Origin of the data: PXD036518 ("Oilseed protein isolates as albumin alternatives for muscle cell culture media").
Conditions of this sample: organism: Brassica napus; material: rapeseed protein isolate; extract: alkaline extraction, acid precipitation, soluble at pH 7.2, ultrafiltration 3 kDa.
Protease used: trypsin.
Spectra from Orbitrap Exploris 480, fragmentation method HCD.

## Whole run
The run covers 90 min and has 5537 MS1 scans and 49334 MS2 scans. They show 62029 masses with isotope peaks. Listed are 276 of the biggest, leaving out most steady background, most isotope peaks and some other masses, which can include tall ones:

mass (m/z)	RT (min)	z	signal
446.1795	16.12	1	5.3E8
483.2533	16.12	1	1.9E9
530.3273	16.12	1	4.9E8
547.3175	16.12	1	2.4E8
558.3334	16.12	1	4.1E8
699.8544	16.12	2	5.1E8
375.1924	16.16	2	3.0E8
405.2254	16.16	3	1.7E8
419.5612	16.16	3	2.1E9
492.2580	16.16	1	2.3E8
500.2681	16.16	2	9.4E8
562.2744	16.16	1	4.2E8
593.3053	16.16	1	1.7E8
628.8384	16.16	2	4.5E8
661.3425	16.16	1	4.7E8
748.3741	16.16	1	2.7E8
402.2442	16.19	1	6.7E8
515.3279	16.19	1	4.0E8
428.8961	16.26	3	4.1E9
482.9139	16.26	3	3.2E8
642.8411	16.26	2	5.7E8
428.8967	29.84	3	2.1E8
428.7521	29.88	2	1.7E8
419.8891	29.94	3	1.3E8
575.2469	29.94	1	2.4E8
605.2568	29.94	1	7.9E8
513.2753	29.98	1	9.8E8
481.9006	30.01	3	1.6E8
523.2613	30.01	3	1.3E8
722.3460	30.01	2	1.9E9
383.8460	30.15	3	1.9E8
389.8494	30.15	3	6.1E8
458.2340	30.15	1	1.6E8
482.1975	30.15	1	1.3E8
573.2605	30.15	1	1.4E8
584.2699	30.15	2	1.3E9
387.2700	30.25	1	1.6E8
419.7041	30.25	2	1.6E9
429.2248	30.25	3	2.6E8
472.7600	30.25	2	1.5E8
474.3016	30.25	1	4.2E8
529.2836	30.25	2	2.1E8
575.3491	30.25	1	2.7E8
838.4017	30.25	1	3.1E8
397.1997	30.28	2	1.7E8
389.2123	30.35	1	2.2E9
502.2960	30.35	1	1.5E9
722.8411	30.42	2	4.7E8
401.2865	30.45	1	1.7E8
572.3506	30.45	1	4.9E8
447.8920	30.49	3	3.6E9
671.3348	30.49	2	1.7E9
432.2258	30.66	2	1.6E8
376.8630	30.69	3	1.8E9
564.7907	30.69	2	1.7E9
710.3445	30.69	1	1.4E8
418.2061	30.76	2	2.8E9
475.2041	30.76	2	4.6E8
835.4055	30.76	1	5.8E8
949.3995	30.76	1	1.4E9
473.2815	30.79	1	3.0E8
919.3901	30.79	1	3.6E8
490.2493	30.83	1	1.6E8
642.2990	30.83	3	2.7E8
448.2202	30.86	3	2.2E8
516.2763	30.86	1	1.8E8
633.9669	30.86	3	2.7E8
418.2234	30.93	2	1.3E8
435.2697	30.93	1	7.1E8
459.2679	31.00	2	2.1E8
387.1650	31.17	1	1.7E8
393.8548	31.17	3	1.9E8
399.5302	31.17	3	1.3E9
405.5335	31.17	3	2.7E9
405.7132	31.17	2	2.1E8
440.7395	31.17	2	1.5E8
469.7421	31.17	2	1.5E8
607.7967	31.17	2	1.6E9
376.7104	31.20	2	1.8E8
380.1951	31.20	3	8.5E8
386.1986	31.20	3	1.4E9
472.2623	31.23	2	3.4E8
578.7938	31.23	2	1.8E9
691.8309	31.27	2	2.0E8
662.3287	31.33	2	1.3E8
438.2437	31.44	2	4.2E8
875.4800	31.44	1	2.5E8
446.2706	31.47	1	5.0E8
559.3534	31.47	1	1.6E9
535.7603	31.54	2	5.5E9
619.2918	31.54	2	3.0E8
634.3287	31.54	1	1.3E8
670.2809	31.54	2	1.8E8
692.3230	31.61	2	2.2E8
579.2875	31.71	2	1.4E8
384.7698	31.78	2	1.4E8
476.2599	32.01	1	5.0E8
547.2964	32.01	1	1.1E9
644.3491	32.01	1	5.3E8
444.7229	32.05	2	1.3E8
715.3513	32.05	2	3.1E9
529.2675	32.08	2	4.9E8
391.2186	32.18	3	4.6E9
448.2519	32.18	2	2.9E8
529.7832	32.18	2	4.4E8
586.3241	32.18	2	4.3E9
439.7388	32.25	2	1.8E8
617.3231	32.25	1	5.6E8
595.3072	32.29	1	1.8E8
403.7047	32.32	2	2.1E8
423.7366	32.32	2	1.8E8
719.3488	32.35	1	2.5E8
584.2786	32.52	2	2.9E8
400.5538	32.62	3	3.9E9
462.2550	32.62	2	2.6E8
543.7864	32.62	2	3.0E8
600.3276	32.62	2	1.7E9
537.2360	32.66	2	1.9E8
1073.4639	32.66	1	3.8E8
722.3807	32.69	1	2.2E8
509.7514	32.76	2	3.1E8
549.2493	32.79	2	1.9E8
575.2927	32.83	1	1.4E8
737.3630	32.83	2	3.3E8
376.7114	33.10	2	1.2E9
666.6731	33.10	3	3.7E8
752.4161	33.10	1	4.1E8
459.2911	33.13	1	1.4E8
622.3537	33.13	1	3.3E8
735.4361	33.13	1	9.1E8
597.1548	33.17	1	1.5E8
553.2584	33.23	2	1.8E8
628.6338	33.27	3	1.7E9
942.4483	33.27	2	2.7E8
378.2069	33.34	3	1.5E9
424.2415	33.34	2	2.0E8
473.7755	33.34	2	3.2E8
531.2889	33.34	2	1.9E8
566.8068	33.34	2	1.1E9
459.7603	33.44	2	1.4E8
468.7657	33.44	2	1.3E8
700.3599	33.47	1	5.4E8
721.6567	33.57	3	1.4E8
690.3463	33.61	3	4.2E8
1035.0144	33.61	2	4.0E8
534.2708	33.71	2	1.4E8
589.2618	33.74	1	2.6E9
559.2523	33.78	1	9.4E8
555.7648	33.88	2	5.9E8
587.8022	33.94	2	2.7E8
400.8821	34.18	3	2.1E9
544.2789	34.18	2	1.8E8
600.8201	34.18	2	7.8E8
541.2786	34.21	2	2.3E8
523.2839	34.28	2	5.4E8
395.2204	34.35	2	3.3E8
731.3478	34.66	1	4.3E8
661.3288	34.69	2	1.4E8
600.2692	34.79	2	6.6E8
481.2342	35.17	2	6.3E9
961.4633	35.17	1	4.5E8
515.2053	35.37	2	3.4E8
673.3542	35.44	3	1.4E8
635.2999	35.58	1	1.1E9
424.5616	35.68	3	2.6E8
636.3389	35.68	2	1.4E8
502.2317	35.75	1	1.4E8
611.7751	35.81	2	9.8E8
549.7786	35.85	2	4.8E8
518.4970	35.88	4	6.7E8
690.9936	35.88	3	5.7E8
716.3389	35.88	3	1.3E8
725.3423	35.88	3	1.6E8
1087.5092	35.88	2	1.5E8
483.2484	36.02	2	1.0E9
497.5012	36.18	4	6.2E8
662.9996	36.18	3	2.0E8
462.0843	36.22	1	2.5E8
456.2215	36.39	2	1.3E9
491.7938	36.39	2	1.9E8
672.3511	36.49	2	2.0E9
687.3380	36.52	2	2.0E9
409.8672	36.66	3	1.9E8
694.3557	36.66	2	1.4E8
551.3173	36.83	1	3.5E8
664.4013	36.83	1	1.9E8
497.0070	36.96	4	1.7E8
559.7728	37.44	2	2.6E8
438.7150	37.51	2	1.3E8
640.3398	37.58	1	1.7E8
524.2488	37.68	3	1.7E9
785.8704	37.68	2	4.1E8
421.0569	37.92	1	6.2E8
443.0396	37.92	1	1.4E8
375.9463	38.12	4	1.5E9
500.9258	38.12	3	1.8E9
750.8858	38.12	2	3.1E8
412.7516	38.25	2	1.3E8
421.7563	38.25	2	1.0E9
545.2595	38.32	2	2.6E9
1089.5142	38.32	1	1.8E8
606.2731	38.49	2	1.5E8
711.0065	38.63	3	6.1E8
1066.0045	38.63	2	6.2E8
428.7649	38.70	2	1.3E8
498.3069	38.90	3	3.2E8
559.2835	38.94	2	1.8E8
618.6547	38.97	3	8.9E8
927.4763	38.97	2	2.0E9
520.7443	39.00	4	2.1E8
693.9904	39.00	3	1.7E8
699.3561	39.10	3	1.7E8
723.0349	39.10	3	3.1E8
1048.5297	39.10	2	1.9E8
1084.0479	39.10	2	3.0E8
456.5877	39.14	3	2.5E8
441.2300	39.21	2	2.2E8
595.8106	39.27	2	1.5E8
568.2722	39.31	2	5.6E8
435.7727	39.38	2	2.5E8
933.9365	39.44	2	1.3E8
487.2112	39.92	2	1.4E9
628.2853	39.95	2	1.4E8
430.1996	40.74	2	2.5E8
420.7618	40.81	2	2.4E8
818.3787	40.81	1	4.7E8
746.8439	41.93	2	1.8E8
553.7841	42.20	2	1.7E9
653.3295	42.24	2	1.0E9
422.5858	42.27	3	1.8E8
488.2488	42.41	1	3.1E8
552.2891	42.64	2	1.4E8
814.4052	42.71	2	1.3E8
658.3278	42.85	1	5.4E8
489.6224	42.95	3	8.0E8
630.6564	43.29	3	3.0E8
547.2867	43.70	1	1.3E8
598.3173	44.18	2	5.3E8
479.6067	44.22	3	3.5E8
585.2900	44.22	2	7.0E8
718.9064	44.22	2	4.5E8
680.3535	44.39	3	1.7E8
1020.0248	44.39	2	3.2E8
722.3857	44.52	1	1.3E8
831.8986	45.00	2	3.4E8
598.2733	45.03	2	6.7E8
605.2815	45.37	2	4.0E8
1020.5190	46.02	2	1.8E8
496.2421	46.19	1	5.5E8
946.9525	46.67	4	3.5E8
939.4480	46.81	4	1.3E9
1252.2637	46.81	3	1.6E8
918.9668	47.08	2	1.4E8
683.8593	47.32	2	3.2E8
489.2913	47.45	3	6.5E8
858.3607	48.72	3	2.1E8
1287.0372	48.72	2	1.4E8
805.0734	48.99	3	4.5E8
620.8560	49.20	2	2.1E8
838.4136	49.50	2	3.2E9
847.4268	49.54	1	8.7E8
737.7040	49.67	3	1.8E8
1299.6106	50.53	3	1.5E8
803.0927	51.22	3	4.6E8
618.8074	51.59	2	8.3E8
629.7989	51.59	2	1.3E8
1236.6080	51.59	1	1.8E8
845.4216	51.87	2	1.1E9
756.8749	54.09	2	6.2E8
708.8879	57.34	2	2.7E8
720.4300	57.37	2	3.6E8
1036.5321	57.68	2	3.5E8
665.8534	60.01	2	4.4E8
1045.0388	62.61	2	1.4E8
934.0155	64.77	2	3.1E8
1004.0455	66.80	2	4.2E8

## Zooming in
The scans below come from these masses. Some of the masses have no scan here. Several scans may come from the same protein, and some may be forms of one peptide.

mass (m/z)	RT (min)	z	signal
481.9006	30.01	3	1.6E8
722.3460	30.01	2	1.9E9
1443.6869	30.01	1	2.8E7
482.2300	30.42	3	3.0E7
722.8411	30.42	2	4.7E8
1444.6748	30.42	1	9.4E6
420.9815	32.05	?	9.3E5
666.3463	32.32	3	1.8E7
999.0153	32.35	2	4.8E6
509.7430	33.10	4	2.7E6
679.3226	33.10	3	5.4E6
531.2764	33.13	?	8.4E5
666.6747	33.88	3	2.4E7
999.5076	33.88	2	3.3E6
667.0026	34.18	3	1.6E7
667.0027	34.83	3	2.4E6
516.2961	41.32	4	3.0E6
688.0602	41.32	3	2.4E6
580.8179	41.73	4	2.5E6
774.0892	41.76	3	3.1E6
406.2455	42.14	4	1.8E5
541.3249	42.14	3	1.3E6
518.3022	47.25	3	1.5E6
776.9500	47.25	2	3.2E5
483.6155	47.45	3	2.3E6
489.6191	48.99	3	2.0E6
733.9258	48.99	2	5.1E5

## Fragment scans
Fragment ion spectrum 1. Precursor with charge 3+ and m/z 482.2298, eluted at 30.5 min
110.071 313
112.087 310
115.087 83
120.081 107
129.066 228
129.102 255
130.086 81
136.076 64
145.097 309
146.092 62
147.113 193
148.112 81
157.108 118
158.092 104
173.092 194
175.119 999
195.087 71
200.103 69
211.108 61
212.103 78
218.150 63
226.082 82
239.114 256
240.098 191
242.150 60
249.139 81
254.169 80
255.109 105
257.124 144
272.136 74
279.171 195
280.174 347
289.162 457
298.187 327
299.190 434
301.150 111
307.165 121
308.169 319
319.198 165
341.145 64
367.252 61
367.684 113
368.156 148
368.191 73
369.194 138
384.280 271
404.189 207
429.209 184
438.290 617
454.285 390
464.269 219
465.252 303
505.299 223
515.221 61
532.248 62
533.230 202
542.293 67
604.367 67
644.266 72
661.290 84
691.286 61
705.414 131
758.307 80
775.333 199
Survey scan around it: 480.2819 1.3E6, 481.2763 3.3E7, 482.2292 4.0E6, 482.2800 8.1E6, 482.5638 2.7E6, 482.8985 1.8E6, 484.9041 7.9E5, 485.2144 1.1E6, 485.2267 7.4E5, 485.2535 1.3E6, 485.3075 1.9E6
Labelled peaks: y1 (175.12), y2 (289.16), y3 (404.19), y4 (533.23), y5 (661.29), y6 (775.33), b2 (173.09), b3 (301.15), b4 (429.21), b5 (542.29), y1-H2O (157.11), y1-NH3 (158.09), y2-NH3 (272.14), y4-H2O (515.22), y5-NH3 (644.27), y6-NH3 (758.31), a2 (145.10), immonium R-NH3 (112.09)
Best match: TAQQLQNQEDNR
Match probability: 0.99
Protein: Cruciferin (CRUA, P11090) (or a close relative)

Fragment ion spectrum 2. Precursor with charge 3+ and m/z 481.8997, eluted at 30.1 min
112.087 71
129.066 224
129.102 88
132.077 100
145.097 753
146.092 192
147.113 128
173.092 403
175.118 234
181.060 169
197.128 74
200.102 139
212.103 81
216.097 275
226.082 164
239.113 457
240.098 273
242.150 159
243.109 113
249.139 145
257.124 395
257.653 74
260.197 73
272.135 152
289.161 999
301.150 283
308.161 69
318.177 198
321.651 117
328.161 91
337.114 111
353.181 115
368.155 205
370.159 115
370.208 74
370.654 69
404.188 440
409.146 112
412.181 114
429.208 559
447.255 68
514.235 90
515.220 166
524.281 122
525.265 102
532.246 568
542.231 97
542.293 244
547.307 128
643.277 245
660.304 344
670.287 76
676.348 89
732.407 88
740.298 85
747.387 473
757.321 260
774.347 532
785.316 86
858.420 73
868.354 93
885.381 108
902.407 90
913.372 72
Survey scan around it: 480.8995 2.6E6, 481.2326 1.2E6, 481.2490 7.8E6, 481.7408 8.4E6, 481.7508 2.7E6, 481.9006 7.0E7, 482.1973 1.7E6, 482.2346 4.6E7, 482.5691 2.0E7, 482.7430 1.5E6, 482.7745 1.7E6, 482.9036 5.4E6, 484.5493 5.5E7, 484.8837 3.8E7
Labelled peaks: y1 (175.12), y2 (289.16), y3 (404.19), y4 (532.25), y5 (660.30), y6 (774.35), y7 (902.41), b2 (173.09), b3 (301.15), b4 (429.21), b5 (542.29), y2-NH3 (272.14), y4-H2O (514.24), y4-NH3 (515.22), y5-NH3 (643.28), y5-H2O++ (321.65), y6-NH3 (757.32), y7-NH3 (885.38), b4-NH3 (412.18), b5-H2O (524.28), b5-NH3 (525.27), a2 (145.10), internal AQ (200.10), internal QL (242.15), internal QN (243.11), internal QQ (257.12), internal AQQ (328.16), internal QQL (370.21), immonium R-NH3 (112.09)
Best match: TAQQLQNQQDNR
Match probability: 0.99
Protein: Cruciferin (CRUA, P11090) (or a close relative)

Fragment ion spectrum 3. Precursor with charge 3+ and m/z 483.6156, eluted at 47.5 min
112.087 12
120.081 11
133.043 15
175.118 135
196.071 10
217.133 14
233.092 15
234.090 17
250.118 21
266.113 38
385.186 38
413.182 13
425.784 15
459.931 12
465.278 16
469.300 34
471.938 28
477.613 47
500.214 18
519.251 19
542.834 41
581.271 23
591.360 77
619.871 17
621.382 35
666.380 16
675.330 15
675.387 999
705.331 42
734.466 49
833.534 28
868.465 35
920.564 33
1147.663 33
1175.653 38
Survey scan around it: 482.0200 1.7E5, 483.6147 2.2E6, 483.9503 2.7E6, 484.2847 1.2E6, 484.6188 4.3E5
Labelled peaks: y1 (175.12), y7++ (425.78), y8++ (469.30), y9++ (542.83), y10++ (591.36), y11++ (619.87), y12++ (675.39), y4-NH3 (465.28), y5-NH3 (621.38), y6-NH3 (734.47), y7-NH3 (833.53), y8-NH3 (920.56), y12-H2O++ (666.38), b3-H2O (250.12), b6-H2O (581.27), precursor-H2O+++ (477.61), internal Q(-nh3)GP (266.11), internal Q(-nh3)GPF (413.18), immonium R-NH3 (112.09), immonium F (120.08)
Best match: VQ(-nh3)GPFSVIRPPLR
Match probability: 0.75
Protein: Cruciferin (CRUA, P11090) (or a close relative), if the peptide is right

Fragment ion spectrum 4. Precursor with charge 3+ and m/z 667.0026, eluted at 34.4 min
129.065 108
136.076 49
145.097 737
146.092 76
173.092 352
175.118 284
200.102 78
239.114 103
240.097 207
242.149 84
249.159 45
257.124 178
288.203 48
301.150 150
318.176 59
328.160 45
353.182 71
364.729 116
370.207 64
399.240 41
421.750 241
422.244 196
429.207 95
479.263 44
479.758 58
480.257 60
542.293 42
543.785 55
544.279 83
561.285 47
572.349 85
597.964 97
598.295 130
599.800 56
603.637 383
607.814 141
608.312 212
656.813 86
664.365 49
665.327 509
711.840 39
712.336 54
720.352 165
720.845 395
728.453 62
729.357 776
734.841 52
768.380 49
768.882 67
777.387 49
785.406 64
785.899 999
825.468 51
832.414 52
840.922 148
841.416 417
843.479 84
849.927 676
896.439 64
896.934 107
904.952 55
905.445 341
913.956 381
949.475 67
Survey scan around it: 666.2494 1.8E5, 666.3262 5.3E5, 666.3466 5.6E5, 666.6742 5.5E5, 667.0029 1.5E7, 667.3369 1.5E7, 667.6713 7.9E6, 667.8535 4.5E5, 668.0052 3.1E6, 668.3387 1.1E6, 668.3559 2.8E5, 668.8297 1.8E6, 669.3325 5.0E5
Compared with scan 2, this peptide measures about 555.31 Da heavier. Recurring here: scan 2's b2, b3, b4, b5 and y1.
Labelled peaks: y1 (175.12), y2 (288.20), y5 (572.35), y6 (728.45), y6++ (364.73), y7 (843.48), y7++ (422.24), y8++ (479.76), y9++ (543.79), y10++ (607.81), y11++ (665.33), y12++ (729.36), y13++ (785.90), y14++ (849.93), y15++ (913.96), y16++ (949.48), b2 (173.09), b3 (301.15), b4 (429.21), b5 (542.29), y11-NH3++ (656.81), y12-H2O++ (720.35), y12-NH3++ (720.85), y13-NH3++ (777.39), y14-H2O++ (840.92), y14-NH3++ (841.42), y15-H2O++ (904.95), y15-NH3++ (905.45), a2 (145.10), internal AQ (200.10), internal QL (242.15), internal QQ (257.12), internal AQQ (328.16), internal QQL (370.21), y8++ isotope (480.26)
Best match: TAQQLQN(deam)QQDN(deam)RGNIIR
Match probability: 0.70
Close rivals: TAQQLQN(deam)QQ(deam)DNRGNIIR 0.10; TAQQLQNQ(deam)QDN(deam)RGNIIR 0.10; TAQQLQNQQ(deam)DN(deam)RGNIIR 0.05
These differ only in where the modification sits.
Protein: Cruciferin (CRUA, P11090) (or a close relative)

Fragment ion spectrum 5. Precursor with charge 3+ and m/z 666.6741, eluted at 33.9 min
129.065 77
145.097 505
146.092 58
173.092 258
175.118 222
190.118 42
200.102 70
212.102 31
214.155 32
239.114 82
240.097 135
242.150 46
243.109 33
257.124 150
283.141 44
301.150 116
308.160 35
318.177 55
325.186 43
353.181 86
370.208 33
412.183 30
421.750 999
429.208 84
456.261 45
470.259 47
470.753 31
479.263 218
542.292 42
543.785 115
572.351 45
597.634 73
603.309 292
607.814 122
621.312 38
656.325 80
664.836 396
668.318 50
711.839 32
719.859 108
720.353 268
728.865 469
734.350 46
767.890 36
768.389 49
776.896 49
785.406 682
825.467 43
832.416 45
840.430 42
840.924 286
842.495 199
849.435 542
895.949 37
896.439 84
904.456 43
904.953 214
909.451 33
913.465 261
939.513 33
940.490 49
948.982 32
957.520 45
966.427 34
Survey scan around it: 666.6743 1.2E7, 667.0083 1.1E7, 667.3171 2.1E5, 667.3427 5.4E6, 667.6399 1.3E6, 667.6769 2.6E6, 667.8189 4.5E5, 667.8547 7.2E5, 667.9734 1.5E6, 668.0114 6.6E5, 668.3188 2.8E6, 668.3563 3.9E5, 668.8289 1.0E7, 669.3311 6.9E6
Relative to scan 1, the neutral mass is about 553.33 Da heavier. The peaks in common include scan 1's b2, b3, b4, b5 and y1. Moved by the same mass: that scan's y2 to 842.50 (y7 here), y3 to 957.52 (y8 here).
Labelled peaks: y1 (175.12), y5 (572.35), y7 (842.50), y7++ (421.75), y8 (957.52), y8++ (479.26), y9++ (543.79), y10++ (607.81), y11++ (664.84), y12++ (728.87), y13++ (785.41), y14++ (849.44), y15++ (913.47), y16++ (948.98), b2 (173.09), b3 (301.15), b4 (429.21), b5 (542.29), y7-NH3 (825.47), y8-H2O (939.51), y8-NH3 (940.49), y8-H2O++ (470.26), y8-NH3++ (470.75), y11-NH3++ (656.33), y12-H2O++ (719.86), y12-NH3++ (720.35), y13-NH3++ (776.90), y14-H2O++ (840.43), y14-NH3++ (840.92), y15-H2O++ (904.46), y15-NH3++ (904.95), b3-H2O (283.14), b4-NH3 (412.18), a2 (145.10), internal AQ (200.10), internal QL-CO (214.16), internal QL (242.15), internal QN (243.11), internal QQ (257.12), internal QQL (370.21)
Best match: TAQQLQNQEDNRGNIIR
Match probability: 0.99
Protein: Cruciferin (CRUA, P11090) (or a close relative)

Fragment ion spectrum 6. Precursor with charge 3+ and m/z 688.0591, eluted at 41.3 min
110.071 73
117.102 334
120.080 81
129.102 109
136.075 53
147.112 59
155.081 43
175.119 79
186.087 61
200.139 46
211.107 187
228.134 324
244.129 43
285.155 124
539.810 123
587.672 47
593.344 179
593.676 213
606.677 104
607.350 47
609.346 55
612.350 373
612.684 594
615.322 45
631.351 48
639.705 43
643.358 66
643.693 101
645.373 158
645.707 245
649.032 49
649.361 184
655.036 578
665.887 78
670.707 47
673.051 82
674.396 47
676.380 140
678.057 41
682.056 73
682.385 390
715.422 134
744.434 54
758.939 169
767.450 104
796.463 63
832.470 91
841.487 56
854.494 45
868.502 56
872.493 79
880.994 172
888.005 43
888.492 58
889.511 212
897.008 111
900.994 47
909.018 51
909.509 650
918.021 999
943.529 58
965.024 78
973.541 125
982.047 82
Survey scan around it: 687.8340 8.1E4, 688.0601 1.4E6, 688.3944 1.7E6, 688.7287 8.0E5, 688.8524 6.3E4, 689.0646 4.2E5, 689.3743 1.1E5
Labelled peaks: y2 (244.13), y5 (615.32), y9++ (539.81), y11++ (674.40), y13++ (767.45), y15++ (889.51), y15+++ (593.34), y16++ (918.02), y16+++ (612.35), y17++ (982.05), y17+++ (655.04), b2 (228.13), b3 (285.16), y10-NH3++ (609.35), y11-NH3++ (665.89), y14-NH3++ (832.47), y15-NH3++ (880.99), y16-H2O++ (909.02), y16-NH3++ (909.51), y17-NH3++ (973.54), b2-NH3 (211.11), b13-H2O++ (715.42), b14-H2O++ (758.94), a2 (200.14), precursor-H2O+++ (682.06), precursor-NH3+++ (682.39), internal GP (155.08), internal QG (186.09), immonium F (120.08), y15+++ isotope (593.68), y16+++ isotope (612.68)
Best match: VQGPFSVIRPPLRSQRPQ
Match probability: 0.90
Protein: Cruciferin (CRUA, P11090) (or a close relative)

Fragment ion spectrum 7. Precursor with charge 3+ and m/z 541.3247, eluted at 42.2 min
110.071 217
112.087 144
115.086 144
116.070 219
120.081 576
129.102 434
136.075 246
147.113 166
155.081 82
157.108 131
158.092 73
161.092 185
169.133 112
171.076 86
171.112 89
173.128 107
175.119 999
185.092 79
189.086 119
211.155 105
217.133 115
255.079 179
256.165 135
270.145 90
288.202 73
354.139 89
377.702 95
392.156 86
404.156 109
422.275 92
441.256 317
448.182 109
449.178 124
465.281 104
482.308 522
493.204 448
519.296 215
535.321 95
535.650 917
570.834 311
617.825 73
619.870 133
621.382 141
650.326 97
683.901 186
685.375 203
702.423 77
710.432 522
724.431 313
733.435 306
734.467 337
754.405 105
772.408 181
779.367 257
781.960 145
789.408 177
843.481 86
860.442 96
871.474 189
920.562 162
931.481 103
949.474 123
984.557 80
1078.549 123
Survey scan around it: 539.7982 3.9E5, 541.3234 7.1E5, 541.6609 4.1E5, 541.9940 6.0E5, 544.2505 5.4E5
Labelled peaks: y1 (175.12), y2 (288.20), y4 (482.31), y11++ (619.87), y12++ (683.90), y13++ (733.44), b4 (441.26), b6 (685.38), b7 (772.41), b8 (871.47), b9 (984.56), b10++ (570.83), b13++ (724.43), y1-H2O (157.11), y1-NH3 (158.09), y4-NH3 (465.28), y5-NH3 (621.38), y6-NH3 (734.47), y8-NH3 (920.56), b2-NH3++ (120.08), b7-H2O (754.41), b7-H2O++ (377.70), a8 (843.48), precursor-H2O+++ (535.32), precursor-NH3+++ (535.65), internal GP (155.08), immonium R-NH3 (112.09)
Best match: RVQGPFSVIRPPLR
Match probability: 0.99
Protein: Cruciferin (CRUA, P11090) (or a close relative)

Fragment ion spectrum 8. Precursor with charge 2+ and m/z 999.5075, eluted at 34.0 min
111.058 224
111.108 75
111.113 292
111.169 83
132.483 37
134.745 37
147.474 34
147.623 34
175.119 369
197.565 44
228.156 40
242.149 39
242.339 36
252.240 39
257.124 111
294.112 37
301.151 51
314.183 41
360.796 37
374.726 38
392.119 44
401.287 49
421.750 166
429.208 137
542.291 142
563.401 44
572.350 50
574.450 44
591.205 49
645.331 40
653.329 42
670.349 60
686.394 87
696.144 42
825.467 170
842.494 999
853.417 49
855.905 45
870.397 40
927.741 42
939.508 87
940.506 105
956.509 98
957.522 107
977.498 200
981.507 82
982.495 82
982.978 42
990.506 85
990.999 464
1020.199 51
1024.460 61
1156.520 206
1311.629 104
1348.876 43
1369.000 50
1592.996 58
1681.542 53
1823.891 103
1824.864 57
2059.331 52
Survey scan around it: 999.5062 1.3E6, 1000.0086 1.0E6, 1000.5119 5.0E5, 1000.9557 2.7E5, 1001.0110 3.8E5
The same neutral mass as scan 5, at another charge and at about the same time. The peaks in common include that scan's b3, b4, b5, y1, y5, y7 and y8.
Labelled peaks: y1 (175.12), y3 (401.29), y5 (572.35), y7 (842.49), y8 (957.52), b3 (301.15), b4 (429.21), b5 (542.29), b6 (670.35), b10 (1156.52), b15++ (855.91), b16 (1823.89), y7-NH3 (825.47), y8-H2O (939.51), y11-NH3 (1311.63), b6-NH3 (653.33), b9-NH3 (1024.46), precursor-H2O++ (990.51), precursor-NH3++ (991.00), internal QL (242.15), internal QQ (257.12)
Best match: TAQQLQNQEDNRGNIIR
Match probability: 0.99
Protein: Cruciferin (CRUA, P11090) (or a close relative)

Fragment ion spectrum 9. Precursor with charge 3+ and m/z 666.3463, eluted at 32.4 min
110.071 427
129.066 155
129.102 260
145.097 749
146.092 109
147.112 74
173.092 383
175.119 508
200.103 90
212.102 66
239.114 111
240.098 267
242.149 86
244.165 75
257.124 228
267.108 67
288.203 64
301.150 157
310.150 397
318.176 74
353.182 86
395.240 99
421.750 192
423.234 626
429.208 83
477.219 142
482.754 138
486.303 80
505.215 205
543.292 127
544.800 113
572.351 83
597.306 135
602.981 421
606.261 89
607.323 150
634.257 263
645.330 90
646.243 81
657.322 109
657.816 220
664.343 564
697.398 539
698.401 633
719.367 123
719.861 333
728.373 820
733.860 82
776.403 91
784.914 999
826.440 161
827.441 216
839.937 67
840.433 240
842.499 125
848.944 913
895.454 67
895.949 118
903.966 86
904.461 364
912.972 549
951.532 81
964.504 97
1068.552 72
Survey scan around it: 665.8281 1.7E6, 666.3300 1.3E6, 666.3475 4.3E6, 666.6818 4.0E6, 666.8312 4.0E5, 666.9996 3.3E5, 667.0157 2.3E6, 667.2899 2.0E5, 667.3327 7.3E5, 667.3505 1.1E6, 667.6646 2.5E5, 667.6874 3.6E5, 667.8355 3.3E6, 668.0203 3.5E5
Compared with scan 2, the neutral mass is about 553.34 Da heavier. Shared peaks include scan 2's b2, b3, b4 and y1. Moved by the same mass: scan 2's y2 to 842.50 (y7 here).
Labelled peaks: y1 (175.12), y2 (288.20), y5 (572.35), y7 (842.50), y7++ (421.75), y9++ (543.29), y10++ (607.32), y11++ (664.34), y12++ (728.37), y13++ (784.91), y14++ (848.94), y15++ (912.97), b2 (173.09), b3 (301.15), b4 (429.21), y9-NH3 (1068.55), y12-H2O++ (719.37), y12-NH3++ (719.86), y13-NH3++ (776.40), y14-H2O++ (839.94), y14-NH3++ (840.43), y15-H2O++ (903.97), y15-NH3++ (904.46), a2 (145.10), internal AQ (200.10), internal QL (242.15), internal QQ (257.12)
Best match: TAQQLQNQQDNRGNIIR
Match probability: 0.99
Protein: Cruciferin (CRUA, P11090) (or a close relative)

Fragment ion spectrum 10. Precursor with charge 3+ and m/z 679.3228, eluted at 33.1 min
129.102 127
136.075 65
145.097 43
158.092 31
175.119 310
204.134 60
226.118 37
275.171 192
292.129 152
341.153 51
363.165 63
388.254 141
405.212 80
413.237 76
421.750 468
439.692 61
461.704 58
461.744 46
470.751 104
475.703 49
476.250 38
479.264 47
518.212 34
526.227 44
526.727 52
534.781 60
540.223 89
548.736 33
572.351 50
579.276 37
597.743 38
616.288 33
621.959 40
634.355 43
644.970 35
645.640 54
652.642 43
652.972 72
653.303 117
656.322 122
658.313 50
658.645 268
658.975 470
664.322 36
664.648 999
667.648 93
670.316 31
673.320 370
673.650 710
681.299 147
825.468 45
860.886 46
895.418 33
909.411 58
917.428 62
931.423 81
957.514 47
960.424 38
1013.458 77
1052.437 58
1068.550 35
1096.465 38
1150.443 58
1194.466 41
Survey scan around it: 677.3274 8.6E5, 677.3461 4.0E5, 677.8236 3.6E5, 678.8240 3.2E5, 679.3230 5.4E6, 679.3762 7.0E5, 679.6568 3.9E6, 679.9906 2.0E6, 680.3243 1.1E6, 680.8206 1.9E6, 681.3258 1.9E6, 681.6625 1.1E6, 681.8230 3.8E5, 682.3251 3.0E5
Labelled peaks: y1 (175.12), y5 (572.35), y7++ (421.75), y8 (957.51), y8++ (479.26), y14+++ (579.28), y15+++ (621.96), y16+++ (645.64), b10 (1194.47), b16++ (931.42), y1-NH3 (158.09), y7-NH3 (825.47), y7-NH3++ (413.24), y8-NH3++ (470.75), b8-NH3 (895.42), a2 (145.10), precursor-H2O+++ (673.32), precursor-NH3+++ (673.65)
Best match: TAQQLQNQEDNRGNIIR with a calcium ion in place of two protons (+37.947 Da); the site is not settled
Match probability: 0.40
Protein: Cruciferin (CRUA, P11090) (or a close relative), if the peptide is right

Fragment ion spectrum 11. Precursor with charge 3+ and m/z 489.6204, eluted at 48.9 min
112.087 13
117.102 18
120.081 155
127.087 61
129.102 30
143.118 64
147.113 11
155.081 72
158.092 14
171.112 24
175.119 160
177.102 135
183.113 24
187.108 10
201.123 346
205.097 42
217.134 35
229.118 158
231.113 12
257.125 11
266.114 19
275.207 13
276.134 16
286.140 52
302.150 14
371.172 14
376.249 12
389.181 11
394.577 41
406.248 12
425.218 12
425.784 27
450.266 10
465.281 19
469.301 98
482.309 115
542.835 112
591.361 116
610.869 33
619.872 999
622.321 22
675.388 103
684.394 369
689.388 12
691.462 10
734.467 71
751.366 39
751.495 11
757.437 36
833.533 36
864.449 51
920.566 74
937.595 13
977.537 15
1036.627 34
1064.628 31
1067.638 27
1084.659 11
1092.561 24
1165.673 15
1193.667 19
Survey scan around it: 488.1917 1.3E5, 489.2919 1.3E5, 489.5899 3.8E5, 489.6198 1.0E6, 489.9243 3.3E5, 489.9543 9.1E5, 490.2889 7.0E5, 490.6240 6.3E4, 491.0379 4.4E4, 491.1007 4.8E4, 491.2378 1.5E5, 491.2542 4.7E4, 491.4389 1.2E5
Compared with scan 7, the neutral mass is about 155.11 Da lighter. Shared peaks include scan 7's y1, y4 and y11++. Shifted by that mass: scan 7's b4 to 286.14 (b3 here).
Labelled peaks: y1 (175.12), y4 (482.31), y6 (751.50), y6++ (376.25), y7++ (425.78), y8 (937.60), y8++ (469.30), y9 (1084.66), y9++ (542.84), y10++ (591.36), y10+++ (394.58), y11++ (619.87), y12++ (684.39), b2 (229.12), b3 (286.14), y1-NH3 (158.09), y4-NH3 (465.28), y6-NH3 (734.47), y7-NH3 (833.53), y8-NH3 (920.57), y9-NH3 (1067.64), y11-H2O++ (610.87), y12-H2O++ (675.39), a2 (201.12), internal GP-CO (127.09), internal GP (155.08), internal SV (187.11), internal GPF (302.15), internal GPFS (389.18), immonium R-NH3 (112.09), immonium F (120.08)
Best match: VQ(deam)GPFSVIRPPLR
Match probability: 0.99
Protein: Cruciferin (CRUA, P11090) (or a close relative)

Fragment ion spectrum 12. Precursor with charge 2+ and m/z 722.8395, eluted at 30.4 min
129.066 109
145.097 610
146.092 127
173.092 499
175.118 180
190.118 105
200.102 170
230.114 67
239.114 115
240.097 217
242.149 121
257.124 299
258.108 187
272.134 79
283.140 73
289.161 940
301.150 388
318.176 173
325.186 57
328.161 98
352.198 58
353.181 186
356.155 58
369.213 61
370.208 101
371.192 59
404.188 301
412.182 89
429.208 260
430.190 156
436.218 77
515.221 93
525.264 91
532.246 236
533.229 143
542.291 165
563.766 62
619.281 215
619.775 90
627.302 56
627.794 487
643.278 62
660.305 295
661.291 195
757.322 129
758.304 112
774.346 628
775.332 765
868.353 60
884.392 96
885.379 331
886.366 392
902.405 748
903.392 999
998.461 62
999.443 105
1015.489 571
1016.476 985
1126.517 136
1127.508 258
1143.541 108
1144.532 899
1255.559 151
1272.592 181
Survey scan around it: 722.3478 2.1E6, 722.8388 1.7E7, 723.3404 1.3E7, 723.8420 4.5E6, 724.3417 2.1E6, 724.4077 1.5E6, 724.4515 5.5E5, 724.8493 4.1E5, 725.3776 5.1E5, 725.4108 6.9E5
Same neutral mass as scan 1, at another charge and at about the same time. Recurring here: scan 1's b4, b5, y1, y2, y3, y4, y5 and y6.
Labelled peaks: y1 (175.12), y2 (289.16), y3 (404.19), y4 (533.23), y5 (661.29), y6 (775.33), y7 (903.39), y8 (1016.48), y9 (1144.53), y10 (1272.59), b2 (173.09), b3 (301.15), b4 (429.21), b5 (542.29), y2-NH3 (272.13), y4-H2O (515.22), y5-H2O (643.28), y6-H2O (757.32), y6-NH3 (758.30), y7-H2O (885.38), y7-NH3 (886.37), y8-H2O (998.46), y8-NH3 (999.44), y9-H2O (1126.52), y9-NH3 (1127.51), y9-H2O++ (563.77), y10-NH3 (1255.56), y10-H2O++ (627.79), b3-H2O (283.14), b4-NH3 (412.18), b5-NH3 (525.26), a2 (145.10), internal AQ (200.10), internal QE-CO (230.11), internal QE-H2O (240.10), internal QL (242.15), internal QQ (257.12), internal QE (258.11), internal AQQ (328.16), internal QQL (370.21)
Best match: TAQQLQNQEDNR
Match probability: 0.99
Protein: Cruciferin (CRUA, P11090) (or a close relative)

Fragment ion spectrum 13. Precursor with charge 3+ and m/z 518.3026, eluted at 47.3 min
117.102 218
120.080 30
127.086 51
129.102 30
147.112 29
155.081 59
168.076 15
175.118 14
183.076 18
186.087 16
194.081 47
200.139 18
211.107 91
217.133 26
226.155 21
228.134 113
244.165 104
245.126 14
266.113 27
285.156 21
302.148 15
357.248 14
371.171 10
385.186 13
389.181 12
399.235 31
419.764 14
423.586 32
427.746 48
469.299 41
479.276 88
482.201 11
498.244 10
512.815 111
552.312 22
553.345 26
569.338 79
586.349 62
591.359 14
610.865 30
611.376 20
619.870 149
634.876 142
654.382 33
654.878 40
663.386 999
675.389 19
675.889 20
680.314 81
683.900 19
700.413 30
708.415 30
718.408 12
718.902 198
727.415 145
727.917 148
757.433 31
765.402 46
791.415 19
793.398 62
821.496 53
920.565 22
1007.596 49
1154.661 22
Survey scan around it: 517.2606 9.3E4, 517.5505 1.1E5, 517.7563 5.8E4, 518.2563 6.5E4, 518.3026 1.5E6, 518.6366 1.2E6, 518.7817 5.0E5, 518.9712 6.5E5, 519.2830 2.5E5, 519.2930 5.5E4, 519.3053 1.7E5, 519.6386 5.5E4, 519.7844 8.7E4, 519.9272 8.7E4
Compared with scan 6, this peptide measures about 509.27 Da lighter. The peaks in common include that scan's b2 and b3. Shifted by that mass, divided by the ion's charge: that scan's y11++ to 419.76 (y7++ here), y13++ to 512.82 (y9++ here), y15++ to 634.88 (y11++ here), y15+++ to 423.59 (y11+++ here), y16++ to 663.39 (y12++ here).
Labelled peaks: y5 (569.34), y7++ (419.76), y8++ (469.30), y9++ (512.82), y10++ (586.35), y11++ (634.88), y11+++ (423.59), y12++ (663.39), y13++ (727.42), b2 (228.13), b3 (285.16), y2-NH3 (245.13), y5-NH3 (552.31), y6-NH3 (708.42), y7-NH3 (821.50), y8-NH3 (920.57), y9-NH3 (1007.60), y10-NH3 (1154.66), y12-H2O++ (654.38), y12-NH3++ (654.88), y13-H2O++ (718.41), y13-NH3++ (718.90), b2-NH3 (211.11), a2 (200.14), internal GP-CO (127.09), internal GP (155.08), internal QG (186.09), internal GPF (302.15), internal GPFS (389.18), internal PFSVIR (700.41), immonium F (120.08), y13++ isotope (727.92)
Best match: VQGPFSVIRPPLRS
Match probability: 0.99
Protein: Cruciferin (CRUA, P11090) (or a close relative)

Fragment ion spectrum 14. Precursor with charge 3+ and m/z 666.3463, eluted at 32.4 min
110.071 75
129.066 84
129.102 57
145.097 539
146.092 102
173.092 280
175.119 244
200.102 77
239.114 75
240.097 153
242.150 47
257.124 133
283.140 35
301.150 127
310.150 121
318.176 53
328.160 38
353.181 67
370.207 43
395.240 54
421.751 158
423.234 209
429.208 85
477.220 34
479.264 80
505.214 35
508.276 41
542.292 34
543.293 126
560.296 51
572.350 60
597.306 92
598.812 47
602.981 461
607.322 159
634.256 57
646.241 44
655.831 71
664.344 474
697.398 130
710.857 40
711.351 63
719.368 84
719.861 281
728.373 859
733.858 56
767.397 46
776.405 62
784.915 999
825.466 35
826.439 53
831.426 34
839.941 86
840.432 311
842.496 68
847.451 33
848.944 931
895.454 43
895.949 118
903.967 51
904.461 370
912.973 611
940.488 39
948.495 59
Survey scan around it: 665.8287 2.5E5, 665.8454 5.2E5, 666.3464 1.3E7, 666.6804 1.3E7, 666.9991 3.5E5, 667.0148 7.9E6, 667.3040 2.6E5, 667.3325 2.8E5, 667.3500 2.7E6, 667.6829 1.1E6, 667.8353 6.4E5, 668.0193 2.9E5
Same precursor as scan 9 and at about the same time. Recurring here: that scan's y7++, y9++, y10++, y11++, y12++, y13++, y14++ and y15++.
Labelled peaks: y1 (175.12), y5 (572.35), y7 (842.50), y7++ (421.75), y8++ (479.26), y9++ (543.29), y10++ (607.32), y11++ (664.34), y12++ (728.37), y13++ (784.92), y14++ (848.94), y15++ (912.97), y16++ (948.50), b2 (173.09), b3 (301.15), b4 (429.21), b5 (542.29), y7-NH3 (825.47), y8-NH3 (940.49), y10-NH3++ (598.81), y11-NH3++ (655.83), y12-H2O++ (719.37), y12-NH3++ (719.86), y13-NH3++ (776.41), y14-H2O++ (839.94), y14-NH3++ (840.43), y15-H2O++ (903.97), y15-NH3++ (904.46), b3-H2O (283.14), a2 (145.10), internal AQ (200.10), internal QL (242.15), internal QQ (257.12), internal AQQ (328.16), internal QQL (370.21)
Best match: TAQQLQNQQDNRGNIIR
Match probability: 0.99
Protein: Cruciferin (CRUA, P11090) (or a close relative)

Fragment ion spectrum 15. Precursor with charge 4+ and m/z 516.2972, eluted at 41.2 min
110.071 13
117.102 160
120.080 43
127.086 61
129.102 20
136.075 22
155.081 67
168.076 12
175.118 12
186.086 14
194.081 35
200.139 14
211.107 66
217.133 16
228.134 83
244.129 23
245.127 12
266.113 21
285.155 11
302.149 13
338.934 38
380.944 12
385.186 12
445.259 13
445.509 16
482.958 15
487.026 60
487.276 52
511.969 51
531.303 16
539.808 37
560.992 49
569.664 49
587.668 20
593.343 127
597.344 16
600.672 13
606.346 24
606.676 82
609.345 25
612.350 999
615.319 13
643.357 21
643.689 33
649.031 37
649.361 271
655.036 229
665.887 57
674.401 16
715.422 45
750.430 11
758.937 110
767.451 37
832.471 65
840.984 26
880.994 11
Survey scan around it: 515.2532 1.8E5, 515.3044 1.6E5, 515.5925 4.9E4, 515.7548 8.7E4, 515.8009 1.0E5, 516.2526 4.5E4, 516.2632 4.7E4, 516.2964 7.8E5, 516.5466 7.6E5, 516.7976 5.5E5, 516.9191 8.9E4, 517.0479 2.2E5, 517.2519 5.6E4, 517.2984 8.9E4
The same neutral mass as scan 6, in a different charge state and at about the same time. The peaks in common include that scan's y2, y5, y9++, y11++, y13++, y15+++, y16+++ and y17+++.
Labelled peaks: y2 (244.13), y5 (615.32), y9++ (539.81), y11++ (674.40), y12+++ (482.96), y13++ (767.45), y13+++ (511.97), y14++ (840.98), y14+++ (560.99), y15+++ (593.34), y15++++ (445.26), y16+++ (612.35), y17+++ (655.04), b2 (228.13), b3 (285.16), y10-NH3++ (609.35), y11-NH3++ (665.89), y14-NH3++ (832.47), y15-NH3++ (880.99), b2-NH3 (211.11), b13-H2O++ (715.42), b14-H2O++ (758.94), a2 (200.14), internal GP-CO (127.09), internal GP (155.08), internal QG (186.09), internal PF-CO (217.13), internal PF (245.13), internal GPF (302.15), immonium F (120.08), y15++++ isotope (445.51)
Best match: VQGPFSVIRPPLRSQRPQ
Match probability: 0.99
Protein: Cruciferin (CRUA, P11090) (or a close relative)

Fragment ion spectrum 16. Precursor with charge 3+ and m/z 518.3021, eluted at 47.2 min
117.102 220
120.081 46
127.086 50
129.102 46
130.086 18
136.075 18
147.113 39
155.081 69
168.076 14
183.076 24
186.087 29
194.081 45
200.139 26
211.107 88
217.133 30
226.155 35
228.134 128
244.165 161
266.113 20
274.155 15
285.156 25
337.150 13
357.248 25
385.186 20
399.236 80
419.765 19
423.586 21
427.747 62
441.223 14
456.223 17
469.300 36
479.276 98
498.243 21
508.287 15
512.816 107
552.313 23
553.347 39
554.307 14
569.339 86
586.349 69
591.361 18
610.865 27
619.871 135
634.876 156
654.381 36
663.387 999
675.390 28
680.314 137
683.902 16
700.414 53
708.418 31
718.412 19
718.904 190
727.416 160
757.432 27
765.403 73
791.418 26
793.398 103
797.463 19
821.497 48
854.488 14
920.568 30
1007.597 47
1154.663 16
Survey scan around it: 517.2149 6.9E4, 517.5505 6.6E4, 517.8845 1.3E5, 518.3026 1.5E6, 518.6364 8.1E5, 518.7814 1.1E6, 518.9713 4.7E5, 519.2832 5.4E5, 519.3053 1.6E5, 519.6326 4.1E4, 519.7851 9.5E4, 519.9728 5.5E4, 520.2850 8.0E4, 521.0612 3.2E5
Same precursor as scan 13 and at about the same time. Recurring here: scan 13's y7++, y8++, y9++, y10++, y11++, y11+++, y12++ and y13++.
Labelled peaks: y5 (569.34), y7++ (419.77), y8++ (469.30), y9++ (512.82), y10++ (586.35), y11++ (634.88), y11+++ (423.59), y12++ (663.39), y13++ (727.42), b2 (228.13), b3 (285.16), y5-NH3 (552.31), y6-NH3 (708.42), y7-NH3 (821.50), y8-NH3 (920.57), y9-NH3 (1007.60), y10-NH3 (1154.66), y12-H2O++ (654.38), y13-H2O++ (718.41), y13-NH3++ (718.90), b2-NH3 (211.11), a2 (200.14), internal GP-CO (127.09), internal GP (155.08), internal QG (186.09), internal PFSVIR (700.41), immonium F (120.08)
Best match: VQGPFSVIRPPLRS
Match probability: 0.99
Protein: Cruciferin (CRUA, P11090) (or a close relative)

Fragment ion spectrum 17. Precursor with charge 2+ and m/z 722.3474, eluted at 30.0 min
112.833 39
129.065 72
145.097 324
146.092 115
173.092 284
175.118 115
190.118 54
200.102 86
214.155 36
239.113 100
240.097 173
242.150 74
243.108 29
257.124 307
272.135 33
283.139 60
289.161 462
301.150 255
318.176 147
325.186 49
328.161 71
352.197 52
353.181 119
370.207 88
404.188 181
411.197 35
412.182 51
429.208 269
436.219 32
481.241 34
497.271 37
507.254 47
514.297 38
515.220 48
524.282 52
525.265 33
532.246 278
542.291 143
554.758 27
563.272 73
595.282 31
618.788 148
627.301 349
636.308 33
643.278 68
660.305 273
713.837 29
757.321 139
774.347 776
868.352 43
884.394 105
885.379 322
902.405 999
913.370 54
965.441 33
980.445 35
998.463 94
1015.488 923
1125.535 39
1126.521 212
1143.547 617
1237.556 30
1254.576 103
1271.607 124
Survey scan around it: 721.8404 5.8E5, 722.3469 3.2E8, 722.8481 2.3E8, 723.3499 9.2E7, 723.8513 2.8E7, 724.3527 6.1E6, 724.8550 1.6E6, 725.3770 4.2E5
The same neutral mass as scan 2, in a different charge state and at about the same time. The peaks in common include scan 2's b5, y1, y2, y3, y4, y5, y6 and y7.
Labelled peaks: y1 (175.12), y2 (289.16), y3 (404.19), y4 (532.25), y5 (660.31), y6 (774.35), y7 (902.41), y8 (1015.49), y9 (1143.55), y10 (1271.61), y10++ (636.31), b2 (173.09), b3 (301.15), b4 (429.21), b5 (542.29), y2-NH3 (272.14), y4-NH3 (515.22), y5-NH3 (643.28), y6-NH3 (757.32), y7-H2O (884.39), y7-NH3 (885.38), y8-NH3 (998.46), y9-H2O (1125.54), y9-NH3 (1126.52), y9-H2O++ (563.27), y10-NH3 (1254.58), y10-H2O++ (627.30), b3-H2O (283.14), b4-H2O (411.20), b4-NH3 (412.18), b5-H2O (524.28), b5-NH3 (525.27), a2 (145.10), a5 (514.30), precursor-NH3++ (713.84), internal AQ (200.10), internal QL-CO (214.16), internal QL (242.15), internal QN (243.11), internal QQ (257.12), internal AQQ (328.16), internal QQL (370.21)
Best match: TAQQLQNQQDNR
Match probability: 0.99
Protein: Cruciferin (CRUA, P11090) (or a close relative)

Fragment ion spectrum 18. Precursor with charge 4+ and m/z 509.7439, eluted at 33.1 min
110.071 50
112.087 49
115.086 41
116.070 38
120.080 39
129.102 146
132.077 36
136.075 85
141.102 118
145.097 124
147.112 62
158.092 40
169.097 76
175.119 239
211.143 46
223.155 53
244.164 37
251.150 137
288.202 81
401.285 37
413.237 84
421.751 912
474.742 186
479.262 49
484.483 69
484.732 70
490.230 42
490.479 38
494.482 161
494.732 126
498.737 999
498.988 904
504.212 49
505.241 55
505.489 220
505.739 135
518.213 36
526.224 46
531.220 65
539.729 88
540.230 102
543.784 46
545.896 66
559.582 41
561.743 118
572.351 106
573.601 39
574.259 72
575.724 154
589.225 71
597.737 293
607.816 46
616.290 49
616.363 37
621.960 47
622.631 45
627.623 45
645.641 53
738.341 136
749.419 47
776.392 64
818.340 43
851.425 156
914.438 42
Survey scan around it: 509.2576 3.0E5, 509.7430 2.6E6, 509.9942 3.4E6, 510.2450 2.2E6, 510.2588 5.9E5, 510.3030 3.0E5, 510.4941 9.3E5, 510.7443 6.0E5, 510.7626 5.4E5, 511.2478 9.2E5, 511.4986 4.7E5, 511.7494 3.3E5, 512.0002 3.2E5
Labelled peaks: none made
Best match: no peptide assigned

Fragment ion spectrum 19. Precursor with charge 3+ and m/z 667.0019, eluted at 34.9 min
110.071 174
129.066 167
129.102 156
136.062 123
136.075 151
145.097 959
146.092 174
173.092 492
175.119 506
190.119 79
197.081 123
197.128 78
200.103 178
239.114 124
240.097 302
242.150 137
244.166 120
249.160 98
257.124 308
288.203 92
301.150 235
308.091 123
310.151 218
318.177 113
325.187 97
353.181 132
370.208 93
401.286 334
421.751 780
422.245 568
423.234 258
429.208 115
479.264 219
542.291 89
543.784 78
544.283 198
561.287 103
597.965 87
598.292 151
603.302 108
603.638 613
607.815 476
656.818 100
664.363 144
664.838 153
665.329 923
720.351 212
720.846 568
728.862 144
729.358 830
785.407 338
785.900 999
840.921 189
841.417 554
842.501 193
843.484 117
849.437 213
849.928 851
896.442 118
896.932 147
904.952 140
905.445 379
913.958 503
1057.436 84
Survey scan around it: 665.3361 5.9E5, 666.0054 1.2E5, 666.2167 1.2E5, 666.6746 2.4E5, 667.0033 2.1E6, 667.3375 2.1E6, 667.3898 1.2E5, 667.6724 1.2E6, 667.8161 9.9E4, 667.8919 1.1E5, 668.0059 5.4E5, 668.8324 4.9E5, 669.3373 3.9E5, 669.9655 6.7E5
Compared with scan 9, this peptide measures about 1.97 Da heavier. Recurring here: scan 9's b2, b3, b4, y1, y2, y7 and y7++. Moved by the same mass, divided by the ion's charge: scan 9's y11++ to 665.33, y12++ to 729.36, y13++ to 785.90, y14++ to 849.93, y15++ to 913.96.
Labelled peaks: y1 (175.12), y2 (288.20), y3 (401.29), y7 (842.50), y7++ (421.75), y8++ (479.26), y9++ (543.78), y10++ (607.82), y11++ (665.33), y12++ (729.36), y13++ (785.90), y14++ (849.93), y15++ (913.96), b2 (173.09), b3 (301.15), b4 (429.21), b5 (542.29), y11-NH3++ (656.82), y12-H2O++ (720.35), y12-NH3++ (720.85), y14-H2O++ (840.92), y14-NH3++ (841.42), y15-H2O++ (904.95), y15-NH3++ (905.45), a2 (145.10), internal AQ (200.10), internal QL (242.15), internal QQ (257.12), internal QQL (370.21)
Best match: TAQQLQN(deam)QQ(deam)DNRGNIIR
Match probability: 0.65
Close rivals: TAQQLQN(deam)Q(deam)QDNRGNIIR 0.15; TAQQLQN(deam)QQDNRGN(deam)IIR 0.10
These differ only in where the modification sits.
Protein: Cruciferin (CRUA, P11090) (or a close relative)

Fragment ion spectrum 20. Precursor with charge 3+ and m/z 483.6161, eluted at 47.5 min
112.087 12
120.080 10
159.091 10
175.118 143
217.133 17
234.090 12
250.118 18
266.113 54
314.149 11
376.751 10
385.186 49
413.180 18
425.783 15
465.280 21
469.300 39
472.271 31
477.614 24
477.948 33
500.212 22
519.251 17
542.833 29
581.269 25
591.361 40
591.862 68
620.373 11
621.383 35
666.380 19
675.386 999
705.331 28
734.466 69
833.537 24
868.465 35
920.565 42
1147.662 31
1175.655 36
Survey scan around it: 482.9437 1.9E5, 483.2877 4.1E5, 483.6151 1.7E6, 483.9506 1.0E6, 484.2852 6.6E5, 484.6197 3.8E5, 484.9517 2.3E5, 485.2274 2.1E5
Against scan 11, the neutral mass is about 18.01 Da lighter. The peaks in common include scan 11's y1, y7++, y8++, y9++ and y10++. Shifted by that mass, divided by the ion's charge: scan 11's y12++ to 675.39.
Labelled peaks: y1 (175.12), y7++ (425.78), y8++ (469.30), y9++ (542.83), y10++ (591.36), y12++ (675.39), y4-NH3 (465.28), y5-NH3 (621.38), y6-NH3 (734.47), y7-NH3 (833.54), y8-NH3 (920.57), y12-H2O++ (666.38), b3-H2O (250.12), b6-H2O (581.27), precursor-H2O+++ (477.61), internal Q(-nh3)GP (266.11), internal Q(-nh3)GPF (413.18), immonium R-NH3 (112.09), immonium F (120.08), precursor-H2O+++ isotope (477.95)
Best match: VQ(-nh3)GPFSVIRPPLR
Match probability: 0.75
Protein: Cruciferin (CRUA, P11090) (or a close relative), if the peptide is right

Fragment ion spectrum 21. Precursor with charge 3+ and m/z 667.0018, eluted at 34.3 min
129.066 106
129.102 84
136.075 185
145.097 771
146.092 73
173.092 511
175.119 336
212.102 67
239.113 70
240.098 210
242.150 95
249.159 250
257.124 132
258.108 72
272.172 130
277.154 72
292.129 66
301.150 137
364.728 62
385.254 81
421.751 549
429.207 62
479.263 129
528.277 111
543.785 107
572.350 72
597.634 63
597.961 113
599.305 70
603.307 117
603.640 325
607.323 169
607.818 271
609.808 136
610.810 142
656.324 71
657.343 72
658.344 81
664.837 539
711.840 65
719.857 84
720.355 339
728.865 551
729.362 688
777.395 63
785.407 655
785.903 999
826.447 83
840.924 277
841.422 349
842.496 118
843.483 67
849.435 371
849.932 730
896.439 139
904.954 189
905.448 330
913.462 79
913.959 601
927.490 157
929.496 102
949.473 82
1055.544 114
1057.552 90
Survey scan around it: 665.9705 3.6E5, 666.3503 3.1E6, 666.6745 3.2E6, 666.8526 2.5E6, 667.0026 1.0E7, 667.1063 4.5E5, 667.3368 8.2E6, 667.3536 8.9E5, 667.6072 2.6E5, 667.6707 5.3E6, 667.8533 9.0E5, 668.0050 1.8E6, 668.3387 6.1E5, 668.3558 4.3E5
Labelled peaks: y1 (175.12), y5 (572.35), y6++ (364.73), y7 (842.50), y7++ (421.75), y8++ (479.26), y9++ (543.79), y10++ (607.82), y11++ (664.84), y12++ (729.36), y13++ (785.90), y14++ (849.93), y15++ (913.96), y16++ (949.47), b2 (173.09), b3 (301.15), b4 (429.21), y10-NH3++ (599.31), y11-NH3++ (656.32), y12-H2O++ (720.36), y13-NH3++ (777.40), y14-H2O++ (840.92), y14-NH3++ (841.42), y15-H2O++ (904.95), y15-NH3++ (905.45), a2 (145.10), internal QL (242.15), internal QQ (257.12), internal QQ(deam) (258.11)
Best match: TAQQLQ(deam)NQQ(deam)DNRGNIIR
Match probability: 0.40
Close rivals: TAQQLQ(deam)N(deam)QQDNRGNIIR 0.25; TAQQ(deam)LQNQQ(deam)DNRGNIIR 0.10; TAQQ(deam)LQN(deam)QQDNRGNIIR 0.05
These differ only in where the modification sits.
Protein: Cruciferin (CRUA, P11090) (or a close relative)

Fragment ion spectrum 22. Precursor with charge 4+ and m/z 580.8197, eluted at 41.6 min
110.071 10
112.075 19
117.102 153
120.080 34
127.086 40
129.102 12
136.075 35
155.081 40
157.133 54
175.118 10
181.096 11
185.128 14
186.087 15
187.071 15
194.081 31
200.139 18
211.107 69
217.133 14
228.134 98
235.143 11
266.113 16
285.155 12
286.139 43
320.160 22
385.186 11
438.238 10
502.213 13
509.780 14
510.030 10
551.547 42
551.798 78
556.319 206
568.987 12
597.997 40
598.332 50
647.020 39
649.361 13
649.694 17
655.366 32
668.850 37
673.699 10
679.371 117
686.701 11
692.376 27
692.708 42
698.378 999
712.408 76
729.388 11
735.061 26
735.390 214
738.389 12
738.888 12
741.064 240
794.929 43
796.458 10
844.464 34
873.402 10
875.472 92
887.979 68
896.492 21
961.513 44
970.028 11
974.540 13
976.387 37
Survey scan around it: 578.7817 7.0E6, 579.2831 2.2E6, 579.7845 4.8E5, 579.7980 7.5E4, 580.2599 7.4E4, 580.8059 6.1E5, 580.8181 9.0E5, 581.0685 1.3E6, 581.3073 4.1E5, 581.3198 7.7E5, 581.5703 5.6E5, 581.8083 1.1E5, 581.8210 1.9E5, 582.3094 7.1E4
Against scan 15, the neutral mass is about 258.09 Da heavier. Recurring here: scan 15's b2 and b3. Moved by the same mass, divided by the ion's charge: that scan's y2 to 502.21 (y4 here), y5 to 873.40 (y7 here), y9++ to 668.85 (y11++ here), y12+++ to 568.99 (y14+++ here), y13++ to 896.49 (y15++ here).
Labelled peaks: y4 (502.21), y7 (873.40), y11++ (668.85), y14+++ (568.99), y15++ (896.49), y15+++ (598.00), y16++ (970.03), y16+++ (647.02), y17+++ (679.37), y17++++ (509.78), y18+++ (698.38), y19+++ (741.06), b2 (228.13), b3 (285.16), y12-NH3++ (738.39), y13-NH3++ (794.93), y14-NH3++ (844.46), y15-NH3++ (887.98), y16-NH3++ (961.51), b2-NH3 (211.11), a2 (200.14), internal GP-CO (127.09), internal GP (155.08), internal QG (186.09), immonium F (120.08), y17++++ isotope (510.03), y15+++ isotope (598.33), y12-NH3++ isotope (738.89)
Best match: VQGPFSVIRPPLRSQRPQEE
Match probability: 0.90
Protein: Cruciferin (CRUA, P11090)

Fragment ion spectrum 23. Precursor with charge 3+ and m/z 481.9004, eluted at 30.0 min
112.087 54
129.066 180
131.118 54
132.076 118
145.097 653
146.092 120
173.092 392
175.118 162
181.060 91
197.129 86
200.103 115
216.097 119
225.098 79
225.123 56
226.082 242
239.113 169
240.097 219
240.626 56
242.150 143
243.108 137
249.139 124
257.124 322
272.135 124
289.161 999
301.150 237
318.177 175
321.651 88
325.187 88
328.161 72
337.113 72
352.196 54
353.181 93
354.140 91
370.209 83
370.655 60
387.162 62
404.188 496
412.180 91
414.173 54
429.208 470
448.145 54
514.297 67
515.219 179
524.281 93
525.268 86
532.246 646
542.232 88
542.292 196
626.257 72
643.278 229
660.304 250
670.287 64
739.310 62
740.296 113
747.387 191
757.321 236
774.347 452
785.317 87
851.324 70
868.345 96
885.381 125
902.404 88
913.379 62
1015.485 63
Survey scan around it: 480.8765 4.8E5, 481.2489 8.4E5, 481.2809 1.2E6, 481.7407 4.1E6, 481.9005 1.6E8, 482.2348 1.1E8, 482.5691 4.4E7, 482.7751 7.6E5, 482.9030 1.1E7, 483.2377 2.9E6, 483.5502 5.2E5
The same neutral mass as scan 17, at another charge and at about the same time. Shared peaks include that scan's y1, y2, y3, y4, y5, y6, y7 and y8.
Labelled peaks: y1 (175.12), y2 (289.16), y3 (404.19), y4 (532.25), y5 (660.30), y6 (774.35), y7 (902.40), y8 (1015.49), b2 (173.09), b3 (301.15), b4 (429.21), b5 (542.29), y2-NH3 (272.14), y3-NH3 (387.16), y4-NH3 (515.22), y5-NH3 (643.28), y5-H2O++ (321.65), y6-NH3 (757.32), y7-NH3 (885.38), b4-NH3 (412.18), b5-H2O (524.28), b5-NH3 (525.27), a2 (145.10), a5 (514.30), internal AQ (200.10), internal QL (242.15), internal QN (243.11), internal QQ (257.12), internal AQQ (328.16), internal QQL (370.21), immonium R-NH3 (112.09)
Best match: TAQQLQNQQDNR
Match probability: 0.99
Protein: Cruciferin (CRUA, P11090) (or a close relative)

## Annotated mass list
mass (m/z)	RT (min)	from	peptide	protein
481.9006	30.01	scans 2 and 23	TAQQLQNQQDNR	CRUA (or a close relative)
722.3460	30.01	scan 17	TAQQLQNQQDNR	CRUA (or a close relative)
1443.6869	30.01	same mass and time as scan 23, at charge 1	TAQQLQNQQDNR	CRUA (or a close relative)
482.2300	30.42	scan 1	TAQQLQNQEDNR	CRUA (or a close relative)
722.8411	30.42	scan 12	TAQQLQNQEDNR	CRUA (or a close relative)
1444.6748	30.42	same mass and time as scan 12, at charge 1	TAQQLQNQEDNR	CRUA (or a close relative)
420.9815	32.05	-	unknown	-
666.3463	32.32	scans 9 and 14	TAQQLQNQQDNRGNIIR	CRUA (or a close relative)
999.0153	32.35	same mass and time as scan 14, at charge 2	TAQQLQNQQDNRGNIIR	CRUA (or a close relative)
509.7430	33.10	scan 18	unknown	-
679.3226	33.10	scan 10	TAQQLQNQEDNRGNIIR plus a calcium ion in place of two protons (+37.947 Da), site not determined (only a guess)	CRUA (or a close relative), if the peptide is right
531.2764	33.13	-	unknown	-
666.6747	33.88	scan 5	TAQQLQNQEDNRGNIIR	CRUA (or a close relative)
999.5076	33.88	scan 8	TAQQLQNQEDNRGNIIR	CRUA (or a close relative)
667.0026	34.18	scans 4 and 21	TAQQLQN(deam)QQDN(deam)RGNIIR (site uncertain)	CRUA (or a close relative)
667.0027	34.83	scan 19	TAQQLQN(deam)QQ(deam)DNRGNIIR (site uncertain)	CRUA (or a close relative)
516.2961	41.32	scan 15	VQGPFSVIRPPLRSQRPQ	CRUA (or a close relative)
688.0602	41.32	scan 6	VQGPFSVIRPPLRSQRPQ	CRUA (or a close relative)
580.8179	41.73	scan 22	VQGPFSVIRPPLRSQRPQEE	CRUA
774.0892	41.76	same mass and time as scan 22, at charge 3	VQGPFSVIRPPLRSQRPQEE	CRUA
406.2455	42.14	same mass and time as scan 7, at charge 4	RVQGPFSVIRPPLR	CRUA (or a close relative)
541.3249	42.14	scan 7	RVQGPFSVIRPPLR	CRUA (or a close relative)
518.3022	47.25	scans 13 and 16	VQGPFSVIRPPLRS	CRUA (or a close relative)
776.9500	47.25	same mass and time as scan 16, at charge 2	VQGPFSVIRPPLRS	CRUA (or a close relative)
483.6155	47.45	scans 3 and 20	VQ(-nh3)GPFSVIRPPLR (uncertain)	CRUA (or a close relative), if the peptide is right
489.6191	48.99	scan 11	VQ(deam)GPFSVIRPPLR	CRUA (or a close relative)
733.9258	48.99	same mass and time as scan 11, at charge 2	VQ(deam)GPFSVIRPPLR	CRUA (or a close relative)

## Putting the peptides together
- Scans 1, 2, 4, 5, 6, 7, 8, 9, 11, 12, 13, 14, 15, 16, 17, 19, 21, 22 and 23: 9 peptides of Cruciferin (CRUA, P11090). These scans cover residues 260-296 of its 488 residues. 8 of the peptides could also come from a close relative. Scans 3, 10 and 20 may belong here too.